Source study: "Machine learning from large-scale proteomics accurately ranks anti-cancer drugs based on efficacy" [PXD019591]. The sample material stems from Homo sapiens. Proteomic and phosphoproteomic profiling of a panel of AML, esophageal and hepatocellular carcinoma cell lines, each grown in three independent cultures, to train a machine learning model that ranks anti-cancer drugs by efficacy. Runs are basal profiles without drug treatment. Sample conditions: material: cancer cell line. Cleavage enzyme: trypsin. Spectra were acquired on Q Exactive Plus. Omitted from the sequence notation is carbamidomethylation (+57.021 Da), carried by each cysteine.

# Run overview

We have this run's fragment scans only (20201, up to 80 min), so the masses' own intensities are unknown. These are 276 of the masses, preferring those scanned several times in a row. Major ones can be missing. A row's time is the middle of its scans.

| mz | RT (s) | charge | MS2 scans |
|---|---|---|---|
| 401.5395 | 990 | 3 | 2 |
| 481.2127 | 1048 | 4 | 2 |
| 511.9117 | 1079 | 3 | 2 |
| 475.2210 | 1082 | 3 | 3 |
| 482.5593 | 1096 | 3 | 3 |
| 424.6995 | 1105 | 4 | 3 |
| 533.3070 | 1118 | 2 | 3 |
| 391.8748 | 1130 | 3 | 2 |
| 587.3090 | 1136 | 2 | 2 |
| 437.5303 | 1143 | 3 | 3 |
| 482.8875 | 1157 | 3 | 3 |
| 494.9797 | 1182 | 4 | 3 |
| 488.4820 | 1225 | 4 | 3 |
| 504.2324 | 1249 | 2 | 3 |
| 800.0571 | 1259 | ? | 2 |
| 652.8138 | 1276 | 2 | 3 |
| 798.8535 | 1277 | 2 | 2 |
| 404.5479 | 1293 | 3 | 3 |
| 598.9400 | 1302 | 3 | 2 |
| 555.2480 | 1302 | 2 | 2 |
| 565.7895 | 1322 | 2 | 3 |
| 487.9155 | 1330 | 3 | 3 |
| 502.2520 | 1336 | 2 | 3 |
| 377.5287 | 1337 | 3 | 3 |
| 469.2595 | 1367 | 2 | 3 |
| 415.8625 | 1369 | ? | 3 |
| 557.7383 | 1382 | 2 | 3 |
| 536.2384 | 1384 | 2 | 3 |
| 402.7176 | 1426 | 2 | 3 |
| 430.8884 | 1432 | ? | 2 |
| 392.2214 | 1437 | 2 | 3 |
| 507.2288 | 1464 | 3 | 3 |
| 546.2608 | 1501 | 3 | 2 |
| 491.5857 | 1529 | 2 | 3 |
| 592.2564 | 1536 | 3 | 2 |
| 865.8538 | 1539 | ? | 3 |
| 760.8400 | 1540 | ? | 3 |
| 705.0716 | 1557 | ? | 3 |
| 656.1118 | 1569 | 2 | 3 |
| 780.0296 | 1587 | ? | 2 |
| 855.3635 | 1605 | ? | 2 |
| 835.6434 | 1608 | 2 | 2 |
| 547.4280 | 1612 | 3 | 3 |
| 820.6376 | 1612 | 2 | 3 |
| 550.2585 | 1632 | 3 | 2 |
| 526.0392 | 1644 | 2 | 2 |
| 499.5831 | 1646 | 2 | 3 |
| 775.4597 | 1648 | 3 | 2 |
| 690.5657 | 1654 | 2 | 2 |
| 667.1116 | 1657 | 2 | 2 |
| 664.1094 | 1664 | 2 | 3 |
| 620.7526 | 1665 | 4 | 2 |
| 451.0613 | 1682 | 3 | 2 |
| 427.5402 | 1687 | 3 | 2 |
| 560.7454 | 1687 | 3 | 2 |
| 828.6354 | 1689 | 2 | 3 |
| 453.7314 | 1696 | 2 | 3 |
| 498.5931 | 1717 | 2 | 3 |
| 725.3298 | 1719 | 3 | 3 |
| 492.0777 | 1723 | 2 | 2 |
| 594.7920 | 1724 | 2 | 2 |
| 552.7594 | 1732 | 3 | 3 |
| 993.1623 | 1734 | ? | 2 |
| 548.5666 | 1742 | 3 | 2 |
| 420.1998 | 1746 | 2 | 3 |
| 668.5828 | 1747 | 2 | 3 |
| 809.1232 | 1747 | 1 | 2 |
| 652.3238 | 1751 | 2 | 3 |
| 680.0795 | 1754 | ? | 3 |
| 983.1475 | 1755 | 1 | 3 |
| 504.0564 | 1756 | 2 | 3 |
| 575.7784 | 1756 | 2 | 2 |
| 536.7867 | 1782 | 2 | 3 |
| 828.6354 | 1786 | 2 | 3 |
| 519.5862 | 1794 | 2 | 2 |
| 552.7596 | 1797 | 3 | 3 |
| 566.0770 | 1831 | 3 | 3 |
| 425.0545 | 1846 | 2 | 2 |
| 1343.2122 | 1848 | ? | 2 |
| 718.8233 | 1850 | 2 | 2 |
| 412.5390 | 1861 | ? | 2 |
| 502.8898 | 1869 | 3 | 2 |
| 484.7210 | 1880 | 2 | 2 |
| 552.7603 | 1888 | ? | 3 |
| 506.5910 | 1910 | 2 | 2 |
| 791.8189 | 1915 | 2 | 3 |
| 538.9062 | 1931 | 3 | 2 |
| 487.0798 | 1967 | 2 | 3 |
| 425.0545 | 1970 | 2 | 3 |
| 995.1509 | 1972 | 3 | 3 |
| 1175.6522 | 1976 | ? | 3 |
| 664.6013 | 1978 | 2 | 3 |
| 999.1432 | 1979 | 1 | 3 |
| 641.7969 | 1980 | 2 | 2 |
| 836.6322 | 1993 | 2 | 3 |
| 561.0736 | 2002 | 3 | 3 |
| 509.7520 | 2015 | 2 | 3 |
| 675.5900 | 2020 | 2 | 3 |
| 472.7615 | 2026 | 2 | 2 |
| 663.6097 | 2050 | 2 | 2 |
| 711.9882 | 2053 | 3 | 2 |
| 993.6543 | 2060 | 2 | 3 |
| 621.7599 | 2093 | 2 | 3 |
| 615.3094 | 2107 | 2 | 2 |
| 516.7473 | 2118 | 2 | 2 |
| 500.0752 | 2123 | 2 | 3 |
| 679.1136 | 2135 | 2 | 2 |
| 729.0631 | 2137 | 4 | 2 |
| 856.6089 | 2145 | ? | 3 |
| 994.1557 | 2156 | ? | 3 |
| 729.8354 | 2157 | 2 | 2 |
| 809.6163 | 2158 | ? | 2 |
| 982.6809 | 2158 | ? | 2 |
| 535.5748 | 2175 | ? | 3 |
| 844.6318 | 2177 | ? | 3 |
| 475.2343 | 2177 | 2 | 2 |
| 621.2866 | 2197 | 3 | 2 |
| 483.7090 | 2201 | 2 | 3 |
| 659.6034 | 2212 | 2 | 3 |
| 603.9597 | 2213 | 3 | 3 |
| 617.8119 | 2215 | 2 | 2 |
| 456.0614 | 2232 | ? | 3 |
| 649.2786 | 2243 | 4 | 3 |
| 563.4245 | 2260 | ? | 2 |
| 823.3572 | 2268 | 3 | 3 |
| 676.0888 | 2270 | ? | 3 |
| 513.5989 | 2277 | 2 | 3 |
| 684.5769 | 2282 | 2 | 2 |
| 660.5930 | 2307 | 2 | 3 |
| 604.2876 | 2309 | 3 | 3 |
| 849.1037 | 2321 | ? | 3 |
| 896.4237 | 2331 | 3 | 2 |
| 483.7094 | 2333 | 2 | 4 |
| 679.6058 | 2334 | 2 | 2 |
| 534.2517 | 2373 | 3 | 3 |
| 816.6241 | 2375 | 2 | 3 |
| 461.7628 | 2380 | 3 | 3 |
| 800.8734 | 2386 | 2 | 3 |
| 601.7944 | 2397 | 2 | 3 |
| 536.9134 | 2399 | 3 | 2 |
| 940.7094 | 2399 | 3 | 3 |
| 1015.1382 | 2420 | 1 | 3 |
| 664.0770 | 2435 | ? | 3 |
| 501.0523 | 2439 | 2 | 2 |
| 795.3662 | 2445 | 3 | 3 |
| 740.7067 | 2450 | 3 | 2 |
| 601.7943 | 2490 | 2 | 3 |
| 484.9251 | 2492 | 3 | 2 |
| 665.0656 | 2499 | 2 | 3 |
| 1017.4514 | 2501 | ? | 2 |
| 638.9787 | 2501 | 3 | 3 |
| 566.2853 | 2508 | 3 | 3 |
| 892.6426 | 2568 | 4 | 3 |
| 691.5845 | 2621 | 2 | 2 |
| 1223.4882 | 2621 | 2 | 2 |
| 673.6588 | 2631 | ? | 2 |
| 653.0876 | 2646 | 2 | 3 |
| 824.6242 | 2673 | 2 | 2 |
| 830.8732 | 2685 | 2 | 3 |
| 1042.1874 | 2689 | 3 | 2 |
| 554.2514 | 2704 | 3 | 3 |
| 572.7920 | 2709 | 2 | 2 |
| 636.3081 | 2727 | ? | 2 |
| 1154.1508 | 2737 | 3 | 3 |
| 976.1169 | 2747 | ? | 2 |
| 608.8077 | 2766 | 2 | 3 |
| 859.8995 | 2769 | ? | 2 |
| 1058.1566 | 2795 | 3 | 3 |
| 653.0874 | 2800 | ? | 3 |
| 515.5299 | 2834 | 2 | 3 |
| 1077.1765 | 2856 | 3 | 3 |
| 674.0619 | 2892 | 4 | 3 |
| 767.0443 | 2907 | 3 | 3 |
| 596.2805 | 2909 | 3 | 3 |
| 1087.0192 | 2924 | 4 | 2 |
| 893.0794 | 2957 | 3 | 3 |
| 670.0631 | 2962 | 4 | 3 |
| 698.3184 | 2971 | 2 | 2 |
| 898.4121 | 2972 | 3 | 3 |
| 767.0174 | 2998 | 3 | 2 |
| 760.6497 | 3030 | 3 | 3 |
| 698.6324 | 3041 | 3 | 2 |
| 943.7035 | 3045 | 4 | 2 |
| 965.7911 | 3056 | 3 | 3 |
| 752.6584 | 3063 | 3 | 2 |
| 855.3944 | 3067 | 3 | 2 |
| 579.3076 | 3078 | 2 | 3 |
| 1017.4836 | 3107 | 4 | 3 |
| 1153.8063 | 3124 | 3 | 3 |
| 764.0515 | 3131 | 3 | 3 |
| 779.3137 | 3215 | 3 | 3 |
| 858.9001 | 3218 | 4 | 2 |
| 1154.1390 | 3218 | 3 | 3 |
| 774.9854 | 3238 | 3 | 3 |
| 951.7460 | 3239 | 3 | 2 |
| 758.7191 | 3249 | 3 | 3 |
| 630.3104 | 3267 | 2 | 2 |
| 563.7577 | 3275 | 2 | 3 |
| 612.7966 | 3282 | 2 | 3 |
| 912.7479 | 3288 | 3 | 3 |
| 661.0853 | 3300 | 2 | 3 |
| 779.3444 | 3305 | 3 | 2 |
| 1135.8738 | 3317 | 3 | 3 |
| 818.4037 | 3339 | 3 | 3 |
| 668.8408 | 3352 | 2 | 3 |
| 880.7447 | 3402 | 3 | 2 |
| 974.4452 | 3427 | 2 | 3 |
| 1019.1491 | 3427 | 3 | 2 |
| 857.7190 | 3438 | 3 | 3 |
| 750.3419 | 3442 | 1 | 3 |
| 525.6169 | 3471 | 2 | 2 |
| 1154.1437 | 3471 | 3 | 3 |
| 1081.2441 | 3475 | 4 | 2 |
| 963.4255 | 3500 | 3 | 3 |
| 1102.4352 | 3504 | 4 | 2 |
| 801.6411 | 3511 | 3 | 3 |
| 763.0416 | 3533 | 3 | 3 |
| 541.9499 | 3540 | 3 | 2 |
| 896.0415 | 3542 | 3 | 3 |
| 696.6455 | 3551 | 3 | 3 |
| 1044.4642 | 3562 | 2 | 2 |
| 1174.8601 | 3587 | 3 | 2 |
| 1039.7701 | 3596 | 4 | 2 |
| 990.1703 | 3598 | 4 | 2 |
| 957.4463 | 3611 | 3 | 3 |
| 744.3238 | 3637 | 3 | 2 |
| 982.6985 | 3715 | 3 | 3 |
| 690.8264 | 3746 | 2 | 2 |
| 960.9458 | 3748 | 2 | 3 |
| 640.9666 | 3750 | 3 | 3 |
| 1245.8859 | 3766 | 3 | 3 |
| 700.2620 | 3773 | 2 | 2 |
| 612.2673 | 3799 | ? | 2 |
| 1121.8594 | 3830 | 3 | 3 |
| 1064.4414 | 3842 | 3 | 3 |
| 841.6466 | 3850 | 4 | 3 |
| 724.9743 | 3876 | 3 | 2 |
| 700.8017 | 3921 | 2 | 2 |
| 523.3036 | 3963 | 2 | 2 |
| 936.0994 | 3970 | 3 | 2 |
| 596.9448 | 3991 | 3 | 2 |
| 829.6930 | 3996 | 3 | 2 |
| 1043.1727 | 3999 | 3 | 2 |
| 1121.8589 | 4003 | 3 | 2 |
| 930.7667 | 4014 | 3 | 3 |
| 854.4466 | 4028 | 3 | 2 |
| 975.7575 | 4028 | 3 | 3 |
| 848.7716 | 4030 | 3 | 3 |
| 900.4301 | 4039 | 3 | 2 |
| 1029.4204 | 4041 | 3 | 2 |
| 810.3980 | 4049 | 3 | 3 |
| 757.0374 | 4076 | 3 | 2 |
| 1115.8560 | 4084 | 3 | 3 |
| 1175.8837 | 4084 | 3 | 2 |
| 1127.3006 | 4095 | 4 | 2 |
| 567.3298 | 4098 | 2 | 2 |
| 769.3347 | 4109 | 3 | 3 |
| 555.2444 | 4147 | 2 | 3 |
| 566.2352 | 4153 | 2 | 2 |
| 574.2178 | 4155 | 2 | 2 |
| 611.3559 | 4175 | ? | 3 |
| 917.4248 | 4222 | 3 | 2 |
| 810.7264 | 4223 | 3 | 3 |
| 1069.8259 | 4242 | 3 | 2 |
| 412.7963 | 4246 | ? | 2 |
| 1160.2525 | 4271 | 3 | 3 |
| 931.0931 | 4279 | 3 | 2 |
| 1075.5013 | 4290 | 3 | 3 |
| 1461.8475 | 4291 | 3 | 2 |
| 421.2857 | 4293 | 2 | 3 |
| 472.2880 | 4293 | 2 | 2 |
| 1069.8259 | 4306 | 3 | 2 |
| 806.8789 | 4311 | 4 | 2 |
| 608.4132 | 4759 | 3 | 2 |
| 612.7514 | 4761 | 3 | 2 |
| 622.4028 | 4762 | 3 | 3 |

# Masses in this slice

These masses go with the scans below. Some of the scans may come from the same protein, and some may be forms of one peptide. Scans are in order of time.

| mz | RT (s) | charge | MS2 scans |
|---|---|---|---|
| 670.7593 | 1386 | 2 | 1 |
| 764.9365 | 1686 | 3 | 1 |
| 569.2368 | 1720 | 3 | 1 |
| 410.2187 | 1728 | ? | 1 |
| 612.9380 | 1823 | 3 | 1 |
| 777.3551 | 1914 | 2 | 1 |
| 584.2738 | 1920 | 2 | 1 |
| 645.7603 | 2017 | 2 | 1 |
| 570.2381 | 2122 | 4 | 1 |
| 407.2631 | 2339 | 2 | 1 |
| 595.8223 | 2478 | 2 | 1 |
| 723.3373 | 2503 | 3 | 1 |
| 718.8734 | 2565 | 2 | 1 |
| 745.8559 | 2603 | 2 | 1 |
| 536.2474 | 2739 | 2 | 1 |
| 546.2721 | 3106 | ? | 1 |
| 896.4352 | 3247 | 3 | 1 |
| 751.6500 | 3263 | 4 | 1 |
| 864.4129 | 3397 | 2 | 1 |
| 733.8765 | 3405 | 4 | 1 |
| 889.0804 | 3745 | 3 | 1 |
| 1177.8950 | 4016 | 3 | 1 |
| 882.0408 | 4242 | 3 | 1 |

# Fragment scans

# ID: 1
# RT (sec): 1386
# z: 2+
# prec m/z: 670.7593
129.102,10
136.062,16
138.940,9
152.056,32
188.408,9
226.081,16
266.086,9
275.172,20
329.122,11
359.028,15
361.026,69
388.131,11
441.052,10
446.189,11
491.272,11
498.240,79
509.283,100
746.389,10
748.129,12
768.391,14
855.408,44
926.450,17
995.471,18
Candidate: SCS[Phospho]ASCVPHGAK [90%] or S[Phospho]CSASCVPHGAK [5%]
Same sequence; the site is what is uncertain.
Peak assignments, assuming the first:
129.102 → y_1-H2O
275.172 → y_3
388.131 → b_4-H3PO4
498.240 → y_10-H3PO4 2+
509.283 → y_5
855.408 → y_8
926.450 → y_9
995.471 → y_10-H3PO4

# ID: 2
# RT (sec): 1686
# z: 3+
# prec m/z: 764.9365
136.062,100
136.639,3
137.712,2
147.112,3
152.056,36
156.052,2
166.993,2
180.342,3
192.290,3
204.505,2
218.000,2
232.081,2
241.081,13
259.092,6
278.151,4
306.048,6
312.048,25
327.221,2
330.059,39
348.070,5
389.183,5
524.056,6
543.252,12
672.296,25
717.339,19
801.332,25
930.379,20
Candidate: RGAEEEEEEEDDDS[Phospho]GEEMK [90%]
Peak assignments:
147.112 → y_1
278.151 → y_2
389.183 → y_3-H2O
543.252 → b_5
672.296 → b_6
801.332 → b_7
930.379 → b_8

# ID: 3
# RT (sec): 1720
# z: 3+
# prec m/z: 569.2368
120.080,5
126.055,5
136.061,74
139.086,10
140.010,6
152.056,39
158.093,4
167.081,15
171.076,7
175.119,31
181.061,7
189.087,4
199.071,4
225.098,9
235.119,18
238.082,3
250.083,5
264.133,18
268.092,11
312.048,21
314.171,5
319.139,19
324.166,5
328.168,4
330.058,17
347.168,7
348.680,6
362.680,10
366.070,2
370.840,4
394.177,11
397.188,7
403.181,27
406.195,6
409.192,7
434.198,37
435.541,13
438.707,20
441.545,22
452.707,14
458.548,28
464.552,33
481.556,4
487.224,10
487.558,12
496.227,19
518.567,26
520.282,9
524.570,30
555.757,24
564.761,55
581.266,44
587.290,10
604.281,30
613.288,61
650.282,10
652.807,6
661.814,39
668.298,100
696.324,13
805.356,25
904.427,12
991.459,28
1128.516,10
Candidate: ESS[Phospho]PPHSVHSFSGDR [95%]
Peak assignments:
120.080 → immonium F
158.093 → y_1-NH3
175.119 → y_1
189.087 → a_2
199.071 → b_2-H2O
225.098 → internal HS
235.119 → internal PH
324.166 → internal HSV
347.168 → y_3
366.070 → b_3-H2O
394.177 → y_7-H2O 2+
403.181 → y_7 2+
434.198 → y_4
441.545 → y_12 3+
487.224 → y_9-H2O 2+
496.227 → y_9 2+
555.757 → y_10-H2O 2+
564.761 → y_10 2+
581.266 → y_5
604.281 → y_11-H2O 2+
613.288 → y_11 2+
650.282 → y_6-H2O
652.807 → y_12-H2O 2+
661.814 → y_12 2+
668.298 → y_6
696.324 → y_13-H3PO4 2+
805.356 → y_7
904.427 → y_8
991.459 → y_9
1128.516 → y_10

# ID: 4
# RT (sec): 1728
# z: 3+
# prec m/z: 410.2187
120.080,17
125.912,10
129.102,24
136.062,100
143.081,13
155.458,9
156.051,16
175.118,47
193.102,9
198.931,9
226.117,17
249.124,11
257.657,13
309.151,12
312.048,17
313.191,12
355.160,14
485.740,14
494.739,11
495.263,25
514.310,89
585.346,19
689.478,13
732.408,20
Candidate: AAPGAEFAPNKR [99%]
Peak assignments:
120.080 → immonium F
143.081 → b_2
175.118 → y_1
226.117 → internal APG
257.657 → y_4 2+
355.160 → internal PGAE
495.263 → y_9 2+
514.310 → y_4
585.346 → y_5
732.408 → y_6

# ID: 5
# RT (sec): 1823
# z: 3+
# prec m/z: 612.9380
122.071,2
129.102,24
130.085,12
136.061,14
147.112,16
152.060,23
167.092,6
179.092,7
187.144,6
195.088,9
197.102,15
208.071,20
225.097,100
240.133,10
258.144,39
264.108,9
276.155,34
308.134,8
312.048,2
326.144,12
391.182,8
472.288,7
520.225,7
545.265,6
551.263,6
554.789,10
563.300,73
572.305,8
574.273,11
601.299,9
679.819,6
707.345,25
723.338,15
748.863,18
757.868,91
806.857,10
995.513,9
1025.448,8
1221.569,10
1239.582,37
Candidate: SHTITRPLES[Phospho]DEDEK [80%] or SHTIT[Phospho]RPLESDEDEK [10%]
Same sequence; the site is what is uncertain.
Peak assignments, assuming the first:
129.102 → y_1-H2O
130.085 → y_1-NH3
147.112 → y_1
197.102 → a_2
225.097 → b_2
258.144 → y_2-H2O
276.155 → y_2
308.134 → b_3-H2O
326.144 → b_3
391.182 → y_3
472.288 → internal TITR
520.225 → y_4
707.345 → y_12-H3PO4 2+
757.868 → y_13-H3PO4 2+
806.857 → y_13 2+

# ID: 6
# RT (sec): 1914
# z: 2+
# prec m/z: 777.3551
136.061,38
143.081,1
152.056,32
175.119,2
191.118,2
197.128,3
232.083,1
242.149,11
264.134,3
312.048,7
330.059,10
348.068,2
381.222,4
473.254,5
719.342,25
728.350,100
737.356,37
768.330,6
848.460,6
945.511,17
Candidate: no confident match

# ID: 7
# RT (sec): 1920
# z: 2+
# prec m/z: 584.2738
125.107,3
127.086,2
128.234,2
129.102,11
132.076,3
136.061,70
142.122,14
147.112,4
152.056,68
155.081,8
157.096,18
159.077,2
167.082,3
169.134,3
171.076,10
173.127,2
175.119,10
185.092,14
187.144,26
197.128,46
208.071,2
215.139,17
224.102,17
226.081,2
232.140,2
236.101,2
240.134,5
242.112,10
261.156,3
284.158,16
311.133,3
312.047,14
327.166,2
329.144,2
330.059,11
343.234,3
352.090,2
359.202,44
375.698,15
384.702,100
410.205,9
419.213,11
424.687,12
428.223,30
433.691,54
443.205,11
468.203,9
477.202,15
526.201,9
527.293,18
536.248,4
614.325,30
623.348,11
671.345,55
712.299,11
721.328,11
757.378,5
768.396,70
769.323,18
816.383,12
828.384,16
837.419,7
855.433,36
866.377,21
Candidate: LTSPGSVS[Phospho]PSR [99%]
Peak assignments:
127.086 → internal PG-CO
155.081 → internal PG
157.096 → internal SP-CO
167.082 → internal SP-H2O
175.119 → y_1
185.092 → internal SP
187.144 → a_2
197.128 → b_2-H2O
215.139 → b_2
224.102 → internal SPG-H2O
242.112 → internal SPG
284.158 → b_3-H2O
329.144 → internal SPGS
352.090 → internal S[Phospho]PS
359.202 → y_3
384.702 → y_8-H3PO4 2+
424.687 → y_8-H2O 2+
428.223 → y_4-H3PO4
433.691 → y_8 2+
468.203 → y_9-H2O 2+
477.202 → y_9 2+
526.201 → y_4
527.293 → y_5-H3PO4
614.325 → y_6-H3PO4
671.345 → y_7-H3PO4
712.299 → y_6
768.396 → y_8-H3PO4
769.323 → y_7
855.433 → y_9-H3PO4
866.377 → y_8

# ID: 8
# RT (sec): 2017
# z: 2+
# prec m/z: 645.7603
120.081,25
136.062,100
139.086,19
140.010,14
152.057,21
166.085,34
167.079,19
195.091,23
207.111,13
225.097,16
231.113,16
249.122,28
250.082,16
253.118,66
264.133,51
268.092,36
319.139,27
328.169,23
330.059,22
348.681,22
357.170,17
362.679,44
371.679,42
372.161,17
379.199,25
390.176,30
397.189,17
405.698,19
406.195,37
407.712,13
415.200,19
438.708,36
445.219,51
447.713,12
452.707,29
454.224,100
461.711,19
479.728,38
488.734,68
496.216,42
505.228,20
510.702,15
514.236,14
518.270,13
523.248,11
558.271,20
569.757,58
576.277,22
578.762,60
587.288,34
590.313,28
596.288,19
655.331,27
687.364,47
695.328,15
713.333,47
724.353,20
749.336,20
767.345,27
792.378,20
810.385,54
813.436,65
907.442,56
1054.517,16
Compared with scan 3, this peptide measures about 415.18 Da lighter. Shifted by that mass: scan 3's y_5 to 166.085 (y_1 here), y_6 to 253.118 (y_2 here), y_7 to 390.176 (y_3 here), y_9 to 576.277 (y_5 here), y_10 to 713.333 (y_6 here).
Candidate: ESS[Phospho]PPHSVHSF [95%] or ES[Phospho]SPPHSVHSF [5%]
Same sequence; the site is what is uncertain.
Peak assignments, assuming the first:
120.081 → immonium F
166.085 → y_1
253.118 → y_2
357.170 → y_6 2+
372.161 → y_3-H2O
390.176 → y_3
405.698 → y_7 2+
445.219 → y_8-H2O 2+
454.224 → y_8 2+
488.734 → y_9-H3PO4 2+
510.702 → b_9-H2O 2+
514.236 → b_10-H3PO4 2+
518.270 → internal PPHSV
558.271 → y_5-H2O
576.277 → y_5
655.331 → internal PPHSVH
695.328 → y_6-H2O
713.333 → y_6
792.378 → y_7-H2O
810.385 → y_7
907.442 → y_8

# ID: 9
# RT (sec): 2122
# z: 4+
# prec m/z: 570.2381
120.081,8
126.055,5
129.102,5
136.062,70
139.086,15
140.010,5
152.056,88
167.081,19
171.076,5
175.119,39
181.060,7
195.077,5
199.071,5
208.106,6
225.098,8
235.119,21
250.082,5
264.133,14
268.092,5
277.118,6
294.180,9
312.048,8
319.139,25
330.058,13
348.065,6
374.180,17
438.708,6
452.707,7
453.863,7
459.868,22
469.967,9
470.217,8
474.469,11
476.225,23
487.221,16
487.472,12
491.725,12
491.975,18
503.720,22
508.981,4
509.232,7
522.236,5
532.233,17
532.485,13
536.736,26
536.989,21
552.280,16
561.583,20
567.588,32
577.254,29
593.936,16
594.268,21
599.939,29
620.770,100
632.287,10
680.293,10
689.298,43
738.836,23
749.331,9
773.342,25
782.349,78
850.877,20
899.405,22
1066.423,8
Compared with scan 3, the neutral mass is about 572.23 Da heavier. The peaks in common include scan 3's y_1. Moved by the same mass, divided by the ion's charge: scan 3's y_7 2+ to 689.298 (y_11 2+ here), y_9 2+ to 782.349 (y_13 2+ here), y_10 2+ to 850.877 (y_14 2+ here), y_11 2+ to 899.405 (y_15 2+ here), y_12 3+ to 632.287 (y_16 3+ here).
Candidate: ESS[Phospho]PPHSVHSFSGDRDWDR [65%] or ES[Phospho]SPPHSVHSFSGDRDWDR [35%]
Same sequence; the site is what is uncertain.
Peak assignments, assuming the first:
120.081 → immonium F
175.119 → y_1
199.071 → b_2-H2O
225.098 → internal HS
235.119 → internal PH
374.180 → y_5 2+
459.868 → y_11 3+
474.469 → y_16 4+
476.225 → y_3
503.720 → y_8 2+
567.588 → y_14 3+
577.254 → y_9 2+
599.939 → y_15 3+
620.770 → y_10 2+
632.287 → y_16 3+
680.293 → y_11-H2O 2+
689.298 → y_11 2+
738.836 → y_12 2+
773.342 → y_13-H2O 2+
782.349 → y_13 2+
850.877 → y_14 2+
899.405 → y_15 2+
1066.423 → y_18-NH3 2+

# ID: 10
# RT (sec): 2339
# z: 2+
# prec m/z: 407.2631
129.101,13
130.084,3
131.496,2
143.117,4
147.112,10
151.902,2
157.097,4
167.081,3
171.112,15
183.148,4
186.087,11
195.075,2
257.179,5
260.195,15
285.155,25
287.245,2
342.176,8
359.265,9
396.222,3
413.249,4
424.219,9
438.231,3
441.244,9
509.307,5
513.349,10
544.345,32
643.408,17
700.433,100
Candidate: [Carbamyl]-LQGLVLK [80%]
Peak assignments:
129.101 → a_1
130.084 → y_1-NH3
147.112 → y_1
157.097 → b_1
260.195 → y_2
285.155 → b_2
342.176 → b_3
359.265 → y_3
438.231 → b_4-NH3

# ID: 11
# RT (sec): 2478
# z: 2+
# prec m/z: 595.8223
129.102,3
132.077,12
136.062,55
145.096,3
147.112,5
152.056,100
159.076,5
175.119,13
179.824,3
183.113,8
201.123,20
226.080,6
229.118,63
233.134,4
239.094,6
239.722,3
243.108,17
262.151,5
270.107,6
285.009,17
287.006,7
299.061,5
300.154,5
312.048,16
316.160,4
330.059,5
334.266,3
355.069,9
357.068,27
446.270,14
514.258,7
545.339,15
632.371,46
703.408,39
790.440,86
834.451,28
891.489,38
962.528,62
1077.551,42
Candidate: IDATSASVLASR [99%]
Peak assignments:
159.076 → internal SA
175.119 → y_1
201.123 → a_2
229.118 → b_2
262.151 → y_2
300.154 → b_3
316.160 → y_3-NH3
446.270 → y_4
545.339 → y_5
632.371 → y_6
703.408 → y_7
790.440 → y_8
891.489 → y_9
962.528 → y_10
1077.551 → y_11

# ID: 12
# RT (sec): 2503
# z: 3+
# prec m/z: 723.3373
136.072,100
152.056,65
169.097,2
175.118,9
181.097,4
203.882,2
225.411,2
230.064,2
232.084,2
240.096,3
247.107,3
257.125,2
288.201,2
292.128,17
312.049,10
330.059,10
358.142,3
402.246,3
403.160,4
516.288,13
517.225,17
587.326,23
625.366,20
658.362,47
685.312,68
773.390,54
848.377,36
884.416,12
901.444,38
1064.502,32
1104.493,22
Candidate: KGESDPAYQQYQDAANNLR [99%]
Peak assignments:
169.097 → b_2-NH3
175.118 → y_1
257.125 → internal QQ
288.201 → y_2
292.128 → internal YQ
402.246 → y_3
516.288 → y_4
517.225 → b_5
587.326 → y_5
658.362 → y_6
685.312 → b_7
773.390 → y_7
848.377 → b_8
884.416 → y_8-NH3
901.444 → y_8
1064.502 → y_9
1104.493 → b_10

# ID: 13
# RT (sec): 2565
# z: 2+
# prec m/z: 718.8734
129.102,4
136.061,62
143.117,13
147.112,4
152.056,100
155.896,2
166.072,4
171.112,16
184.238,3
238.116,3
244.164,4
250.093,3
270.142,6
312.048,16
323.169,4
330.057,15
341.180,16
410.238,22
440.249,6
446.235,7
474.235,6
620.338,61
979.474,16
Candidate: AVSTVVVTTAPS[Phospho]PK [85%]
Peak assignments:
129.102 → y_1-H2O
143.117 → a_2
147.112 → y_1
171.112 → b_2
244.164 → y_2
341.180 → b_4-H2O
410.238 → y_4-H3PO4
440.249 → b_5-H2O
979.474 → y_9

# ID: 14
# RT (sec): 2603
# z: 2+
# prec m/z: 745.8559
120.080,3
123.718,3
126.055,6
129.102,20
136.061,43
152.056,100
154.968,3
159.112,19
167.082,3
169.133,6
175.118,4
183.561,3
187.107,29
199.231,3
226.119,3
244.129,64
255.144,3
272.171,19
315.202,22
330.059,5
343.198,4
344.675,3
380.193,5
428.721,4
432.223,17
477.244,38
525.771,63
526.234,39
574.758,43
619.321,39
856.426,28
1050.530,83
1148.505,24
Candidate: SVGVPPPAS[Phospho]PSYPR [99%]
Peak assignments:
159.112 → a_2
175.118 → y_1
187.107 → b_2
226.119 → b_3-H2O
244.129 → b_3
255.144 → y_2-NH3
272.171 → y_2
315.202 → a_4
343.198 → b_4
380.193 → y_7-H3PO4 2+
428.721 → y_8-H3PO4 2+
477.244 → y_9-H3PO4 2+
525.771 → y_10-H3PO4 2+
526.234 → y_9 2+
574.758 → y_10 2+
619.321 → y_5
856.426 → y_8-H3PO4
1050.530 → y_10-H3PO4
1148.505 → y_10

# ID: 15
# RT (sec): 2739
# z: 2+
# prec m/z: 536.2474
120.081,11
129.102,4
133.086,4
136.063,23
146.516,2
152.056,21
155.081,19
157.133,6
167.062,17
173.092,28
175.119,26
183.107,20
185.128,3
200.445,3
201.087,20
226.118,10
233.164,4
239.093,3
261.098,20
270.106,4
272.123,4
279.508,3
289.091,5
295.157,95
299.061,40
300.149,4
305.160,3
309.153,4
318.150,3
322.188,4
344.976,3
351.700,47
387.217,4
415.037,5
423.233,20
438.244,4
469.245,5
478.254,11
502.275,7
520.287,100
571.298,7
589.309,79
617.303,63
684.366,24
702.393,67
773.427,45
Candidate: EAALS[Phospho]PTFR [99%]
Peak assignments:
120.081 → immonium F
157.133 → internal AL-CO
173.092 → a_2
175.119 → y_1
185.128 → internal AL
201.087 → b_2
272.123 → b_3
295.157 → y_5-H3PO4 2+
305.160 → y_2-NH3
322.188 → y_2
351.700 → y_6-H3PO4 2+
387.217 → y_7-H3PO4 2+
423.233 → y_3
502.275 → y_4-H2O
520.287 → y_4
589.309 → y_5-H3PO4
702.393 → y_6-H3PO4
773.427 → y_7-H3PO4

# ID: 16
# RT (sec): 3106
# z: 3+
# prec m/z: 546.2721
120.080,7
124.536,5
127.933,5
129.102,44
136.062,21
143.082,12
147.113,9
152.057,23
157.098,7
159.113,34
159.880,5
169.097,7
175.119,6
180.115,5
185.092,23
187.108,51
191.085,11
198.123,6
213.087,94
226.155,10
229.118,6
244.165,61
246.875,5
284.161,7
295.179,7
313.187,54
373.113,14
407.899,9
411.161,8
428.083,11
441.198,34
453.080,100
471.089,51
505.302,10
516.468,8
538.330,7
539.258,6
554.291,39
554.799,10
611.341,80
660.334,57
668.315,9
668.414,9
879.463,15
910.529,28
Candidate: VSMPDVELNLKS[Phospho]PK [99%]
Peak assignments:
129.102 → y_1-H2O
147.113 → y_1
157.098 → y_3-H3PO4 2+
159.113 → a_2
169.097 → b_2-H2O
185.092 → internal PD-CO
187.108 → b_2
213.087 → internal PD
226.155 → y_2-H2O
229.118 → internal VE
244.165 → y_2
313.187 → y_3-H3PO4
411.161 → y_3
441.198 → internal PDVE
505.302 → y_9-H3PO4 2+
539.258 → y_4
554.291 → y_9 2+
611.341 → y_11-H3PO4 2+
660.334 → y_11 2+
668.414 → y_6-H3PO4
879.463 → y_7
910.529 → y_8-H3PO4

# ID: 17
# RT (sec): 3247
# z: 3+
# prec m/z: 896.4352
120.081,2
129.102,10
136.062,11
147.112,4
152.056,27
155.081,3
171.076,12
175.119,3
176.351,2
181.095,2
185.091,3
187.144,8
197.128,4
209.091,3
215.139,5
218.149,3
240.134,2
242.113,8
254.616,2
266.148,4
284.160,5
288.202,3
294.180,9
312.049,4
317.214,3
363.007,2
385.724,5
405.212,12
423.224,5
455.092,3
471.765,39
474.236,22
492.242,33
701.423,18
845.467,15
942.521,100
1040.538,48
Candidate: [Gln->pyro-Glu]-QPLTSPGSVS[Phospho]PSRDSSVPGSPSSIVAK [40%] or [Gln->pyro-Glu]-QPLTSPGSVSPSRDS[Phospho]SVPGSPSSIVAK [15%] or [Gln->pyro-Glu]-QPLTSPGSVSPS[Phospho]RDSSVPGSPSSIVAK [15%] or [Gln->pyro-Glu]-QPLTSPGSVSPSRDSS[Phospho]VPGSPSSIVAK [10%]
Same sequence; the site is what is uncertain.
Peak assignments, assuming the first:
129.102 → y_1-H2O
147.112 → y_1
155.081 → internal PG
181.095 → a_2
185.091 → internal SP
187.144 → internal LT-CO
197.128 → internal VP
209.091 → b_2
215.139 → internal LT
218.149 → y_2
242.113 → internal SPG
266.148 → internal SVP-H2O
284.160 → internal SVP
294.180 → a_3
317.214 → y_3
385.724 → y_8-H2O 2+
405.212 → b_4-H2O
423.224 → b_4
471.765 → y_10 2+
492.242 → b_5-H2O
701.423 → y_7
845.467 → y_9
942.521 → y_10
1040.538 → y_22-H3PO4 2+

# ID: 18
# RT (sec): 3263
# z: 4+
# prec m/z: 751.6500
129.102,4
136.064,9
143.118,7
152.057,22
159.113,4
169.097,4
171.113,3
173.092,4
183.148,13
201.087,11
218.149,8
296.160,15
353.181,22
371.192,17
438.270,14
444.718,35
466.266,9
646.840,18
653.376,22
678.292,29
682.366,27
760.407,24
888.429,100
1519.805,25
Candidate: EALGIPAAASFKHVSPAGAAVGIPLSEDEAK [60%]
Peak assignments:
129.102 → y_1-H2O
143.118 → internal LG-CO
169.097 → internal PA
171.113 → internal LG
173.092 → a_2
201.087 → b_2
218.149 → y_2
296.160 → b_3-H2O
353.181 → b_4-H2O
371.192 → b_4
444.718 → y_8 2+
466.266 → b_5-H2O
678.292 → y_6
888.429 → y_8

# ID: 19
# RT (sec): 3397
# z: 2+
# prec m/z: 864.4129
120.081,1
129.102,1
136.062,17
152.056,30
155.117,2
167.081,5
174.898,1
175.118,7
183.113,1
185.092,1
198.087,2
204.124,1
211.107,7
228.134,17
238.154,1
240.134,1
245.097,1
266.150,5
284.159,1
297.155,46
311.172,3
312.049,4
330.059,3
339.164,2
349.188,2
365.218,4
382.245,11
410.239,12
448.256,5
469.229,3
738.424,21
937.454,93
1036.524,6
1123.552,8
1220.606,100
Candidate: VQS[Phospho]LPSVPLSCAAYR [99%]
Peak assignments:
167.081 → internal PS-H2O
175.118 → y_1
185.092 → internal PS
211.107 → b_2-NH3
228.134 → b_2
266.150 → internal PSV-H2O
284.159 → internal PSV
297.155 → b_3-H3PO4
410.239 → b_4-H3PO4
469.229 → y_8 2+
937.454 → y_8
1036.524 → y_9
1123.552 → y_10
1220.606 → y_11

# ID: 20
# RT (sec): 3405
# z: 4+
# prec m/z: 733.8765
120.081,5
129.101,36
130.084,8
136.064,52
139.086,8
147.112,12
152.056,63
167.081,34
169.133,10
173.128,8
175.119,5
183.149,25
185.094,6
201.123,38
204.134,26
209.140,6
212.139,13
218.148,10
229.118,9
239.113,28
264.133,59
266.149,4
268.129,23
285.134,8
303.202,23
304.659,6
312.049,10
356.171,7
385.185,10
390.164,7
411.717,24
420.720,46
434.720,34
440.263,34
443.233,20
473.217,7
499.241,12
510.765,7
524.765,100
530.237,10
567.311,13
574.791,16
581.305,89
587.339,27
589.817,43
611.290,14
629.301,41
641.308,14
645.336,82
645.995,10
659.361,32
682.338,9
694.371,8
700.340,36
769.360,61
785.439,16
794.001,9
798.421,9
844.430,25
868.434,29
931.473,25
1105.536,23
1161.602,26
Candidate: TGHILHPEYLQPLPSTPVS[Phospho]PIELDAK [60%] or TGHILHPEYLQPLPS[Phospho]TPVSPIELDAK [15%] or TGHILHPEYLQPLPST[Phospho]PVSPIELDAK [15%]
Same sequence; the site is what is uncertain.
Peak assignments, assuming the first:
129.101 → y_1-H2O
130.084 → y_1-NH3
147.112 → y_1
201.123 → y_2-NH3
218.148 → y_2
390.164 → internal PEY
443.233 → b_8 2+
524.765 → b_9 2+
581.305 → b_10 2+
645.336 → b_11 2+
659.361 → b_6
785.439 → y_7
1161.602 → b_10

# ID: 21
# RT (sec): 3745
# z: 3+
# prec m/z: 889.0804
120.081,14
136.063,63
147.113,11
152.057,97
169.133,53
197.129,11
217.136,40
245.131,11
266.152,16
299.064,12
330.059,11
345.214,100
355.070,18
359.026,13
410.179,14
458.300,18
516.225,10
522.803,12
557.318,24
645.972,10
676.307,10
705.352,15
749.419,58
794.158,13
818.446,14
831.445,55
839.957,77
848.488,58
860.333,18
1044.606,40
Candidate: LMETSMGFSSNAPTS[Phospho]PVVYQLPTK [85%]
Peak assignments:
120.081 → immonium F
147.113 → y_1
169.133 → internal PV-CO
197.129 → internal PV
217.136 → a_2
245.131 → b_2
345.214 → y_3
458.300 → y_4
522.803 → y_9 2+
557.318 → y_10-H3PO4 2+
705.352 → y_12 2+
749.419 → y_6
831.445 → y_7-NH3
848.488 → y_7
1044.606 → y_9

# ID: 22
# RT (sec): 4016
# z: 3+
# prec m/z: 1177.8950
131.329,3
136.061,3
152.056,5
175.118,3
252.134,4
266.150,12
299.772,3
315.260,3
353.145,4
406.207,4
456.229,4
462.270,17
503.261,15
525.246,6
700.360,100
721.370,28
Candidate: GAMPPAPVPAGTPAPPGPATMMPDGTLGLT[Phospho]PPTTER [45%] or GAMPPAPVPAGTPAPPGPATMMPDGT[Phospho]LGLTPPTTER [10%]
Same sequence; the site is what is uncertain.
Peak assignments, assuming the first:
175.118 → y_1
252.134 → internal PPG
266.150 → internal PPA
462.270 → internal PPAPV
525.246 → b_6
700.360 → y_6
721.370 → b_8

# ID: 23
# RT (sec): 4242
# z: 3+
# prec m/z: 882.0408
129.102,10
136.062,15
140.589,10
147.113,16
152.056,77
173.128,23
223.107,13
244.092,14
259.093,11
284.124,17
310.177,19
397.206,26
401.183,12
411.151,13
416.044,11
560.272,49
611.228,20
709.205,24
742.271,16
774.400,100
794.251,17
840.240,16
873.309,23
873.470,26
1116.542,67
Candidate: SLPGES[Phospho]EEMMEEVDQVTLYSYK [45%] or S[Phospho]LPGESEEMMEEVDQVTLYSYK [45%]
Same sequence; the site is what is uncertain.
Peak assignments, assuming the first:
129.102 → y_1-H2O
147.113 → y_1
173.128 → a_2
244.092 → internal DQ
259.093 → internal EE
284.124 → internal PGE
310.177 → y_2
397.206 → y_3
560.272 → y_4
709.205 → internal PGES[Phospho]EE
774.400 → y_6
873.470 → y_7
1116.542 → y_9

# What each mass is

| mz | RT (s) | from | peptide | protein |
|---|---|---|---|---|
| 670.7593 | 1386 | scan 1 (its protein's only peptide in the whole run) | SCS[Phospho]ASCVPHGAK (site uncertain) | ABL1 (or a close relative) (rests on one peptide) |
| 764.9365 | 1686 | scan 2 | RGAEEEEEEEDDDS[Phospho]GEEMK | DMTN |
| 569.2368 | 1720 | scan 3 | ESS[Phospho]PPHSVHSFSGDR | PEG3 (or a close relative) |
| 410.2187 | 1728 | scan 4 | AAPGAEFAPNKR | NONO |
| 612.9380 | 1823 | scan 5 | SHTITRPLES[Phospho]DEDEK (site uncertain) | PEG3 (or a close relative) |
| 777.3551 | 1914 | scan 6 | unassigned | - |
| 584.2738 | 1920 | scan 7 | LTSPGSVS[Phospho]PSR | DMTN |
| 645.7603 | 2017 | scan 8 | ESS[Phospho]PPHSVHSF (site uncertain) | PEG3 (or a close relative) |
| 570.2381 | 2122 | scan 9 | ESS[Phospho]PPHSVHSFSGDRDWDR (site uncertain) | PEG3 (or a close relative) |
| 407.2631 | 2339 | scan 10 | [Carbamyl]-LQGLVLK (uncertain) | NEK9, if the peptide is right |
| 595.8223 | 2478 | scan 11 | IDATSASVLASR | PDIA4 |
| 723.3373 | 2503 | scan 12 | KGESDPAYQQYQDAANNLR | PDIA4 |
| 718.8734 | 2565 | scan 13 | AVSTVVVTTAPS[Phospho]PK | NFRKB |
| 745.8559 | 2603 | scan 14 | SVGVPPPAS[Phospho]PSYPR | NHSL3 |
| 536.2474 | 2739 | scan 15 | EAALS[Phospho]PTFR | METTL3 |
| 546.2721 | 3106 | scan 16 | VSMPDVELNLKS[Phospho]PK | AHNAK |
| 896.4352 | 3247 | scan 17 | [Gln->pyro-Glu]-QPLTSPGSVS[Phospho]PSRDSSVPGSPSSIVAK (only a guess) | DMTN, if the peptide is right |
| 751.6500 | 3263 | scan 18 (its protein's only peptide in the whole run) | EALGIPAAASFKHVSPAGAAVGIPLSEDEAK (uncertain) | ATIC, if the peptide is right (rests on one peptide) |
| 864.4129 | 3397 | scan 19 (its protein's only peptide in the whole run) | VQS[Phospho]LPSVPLSCAAYR | PNPLA2 (rests on one peptide) |
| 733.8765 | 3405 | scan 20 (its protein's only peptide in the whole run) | TGHILHPEYLQPLPSTPVS[Phospho]PIELDAK (site uncertain) | ZNF503 (rests on one peptide) |
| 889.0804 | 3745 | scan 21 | LMETSMGFSSNAPTS[Phospho]PVVYQLPTK | MGA |
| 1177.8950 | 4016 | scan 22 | GAMPPAPVPAGTPAPPGPATMMPDGTLGLT[Phospho]PPTTER (only a guess) | NONO, if the peptide is right |
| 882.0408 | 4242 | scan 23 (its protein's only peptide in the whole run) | SLPGES[Phospho]EEMMEEVDQVTLYSYK (site uncertain) | ITIH2 (rests on one peptide) |

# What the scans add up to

- Scans 2 and 7: 2 peptides of Dematin (DMTN, Q08495). These scans cover residues 9-19 and 213-231 of its 405 residues. Scan 17 may belong here too.
- Scans 3, 5, 8 and 9: 4 peptides of Isoform 4 of Paternally-expressed gene 3 protein (PEG3, Q9GZU2-4). These scans cover residues 24-42 and 610-624 of its 1464 residues. Each could also come from a close relative.
- Scans 11 and 12: 2 peptides of Protein disulfide-isomerase A4 (PDIA4, P13667). These scans cover residues 120-131 and 313-331 of its 645 residues.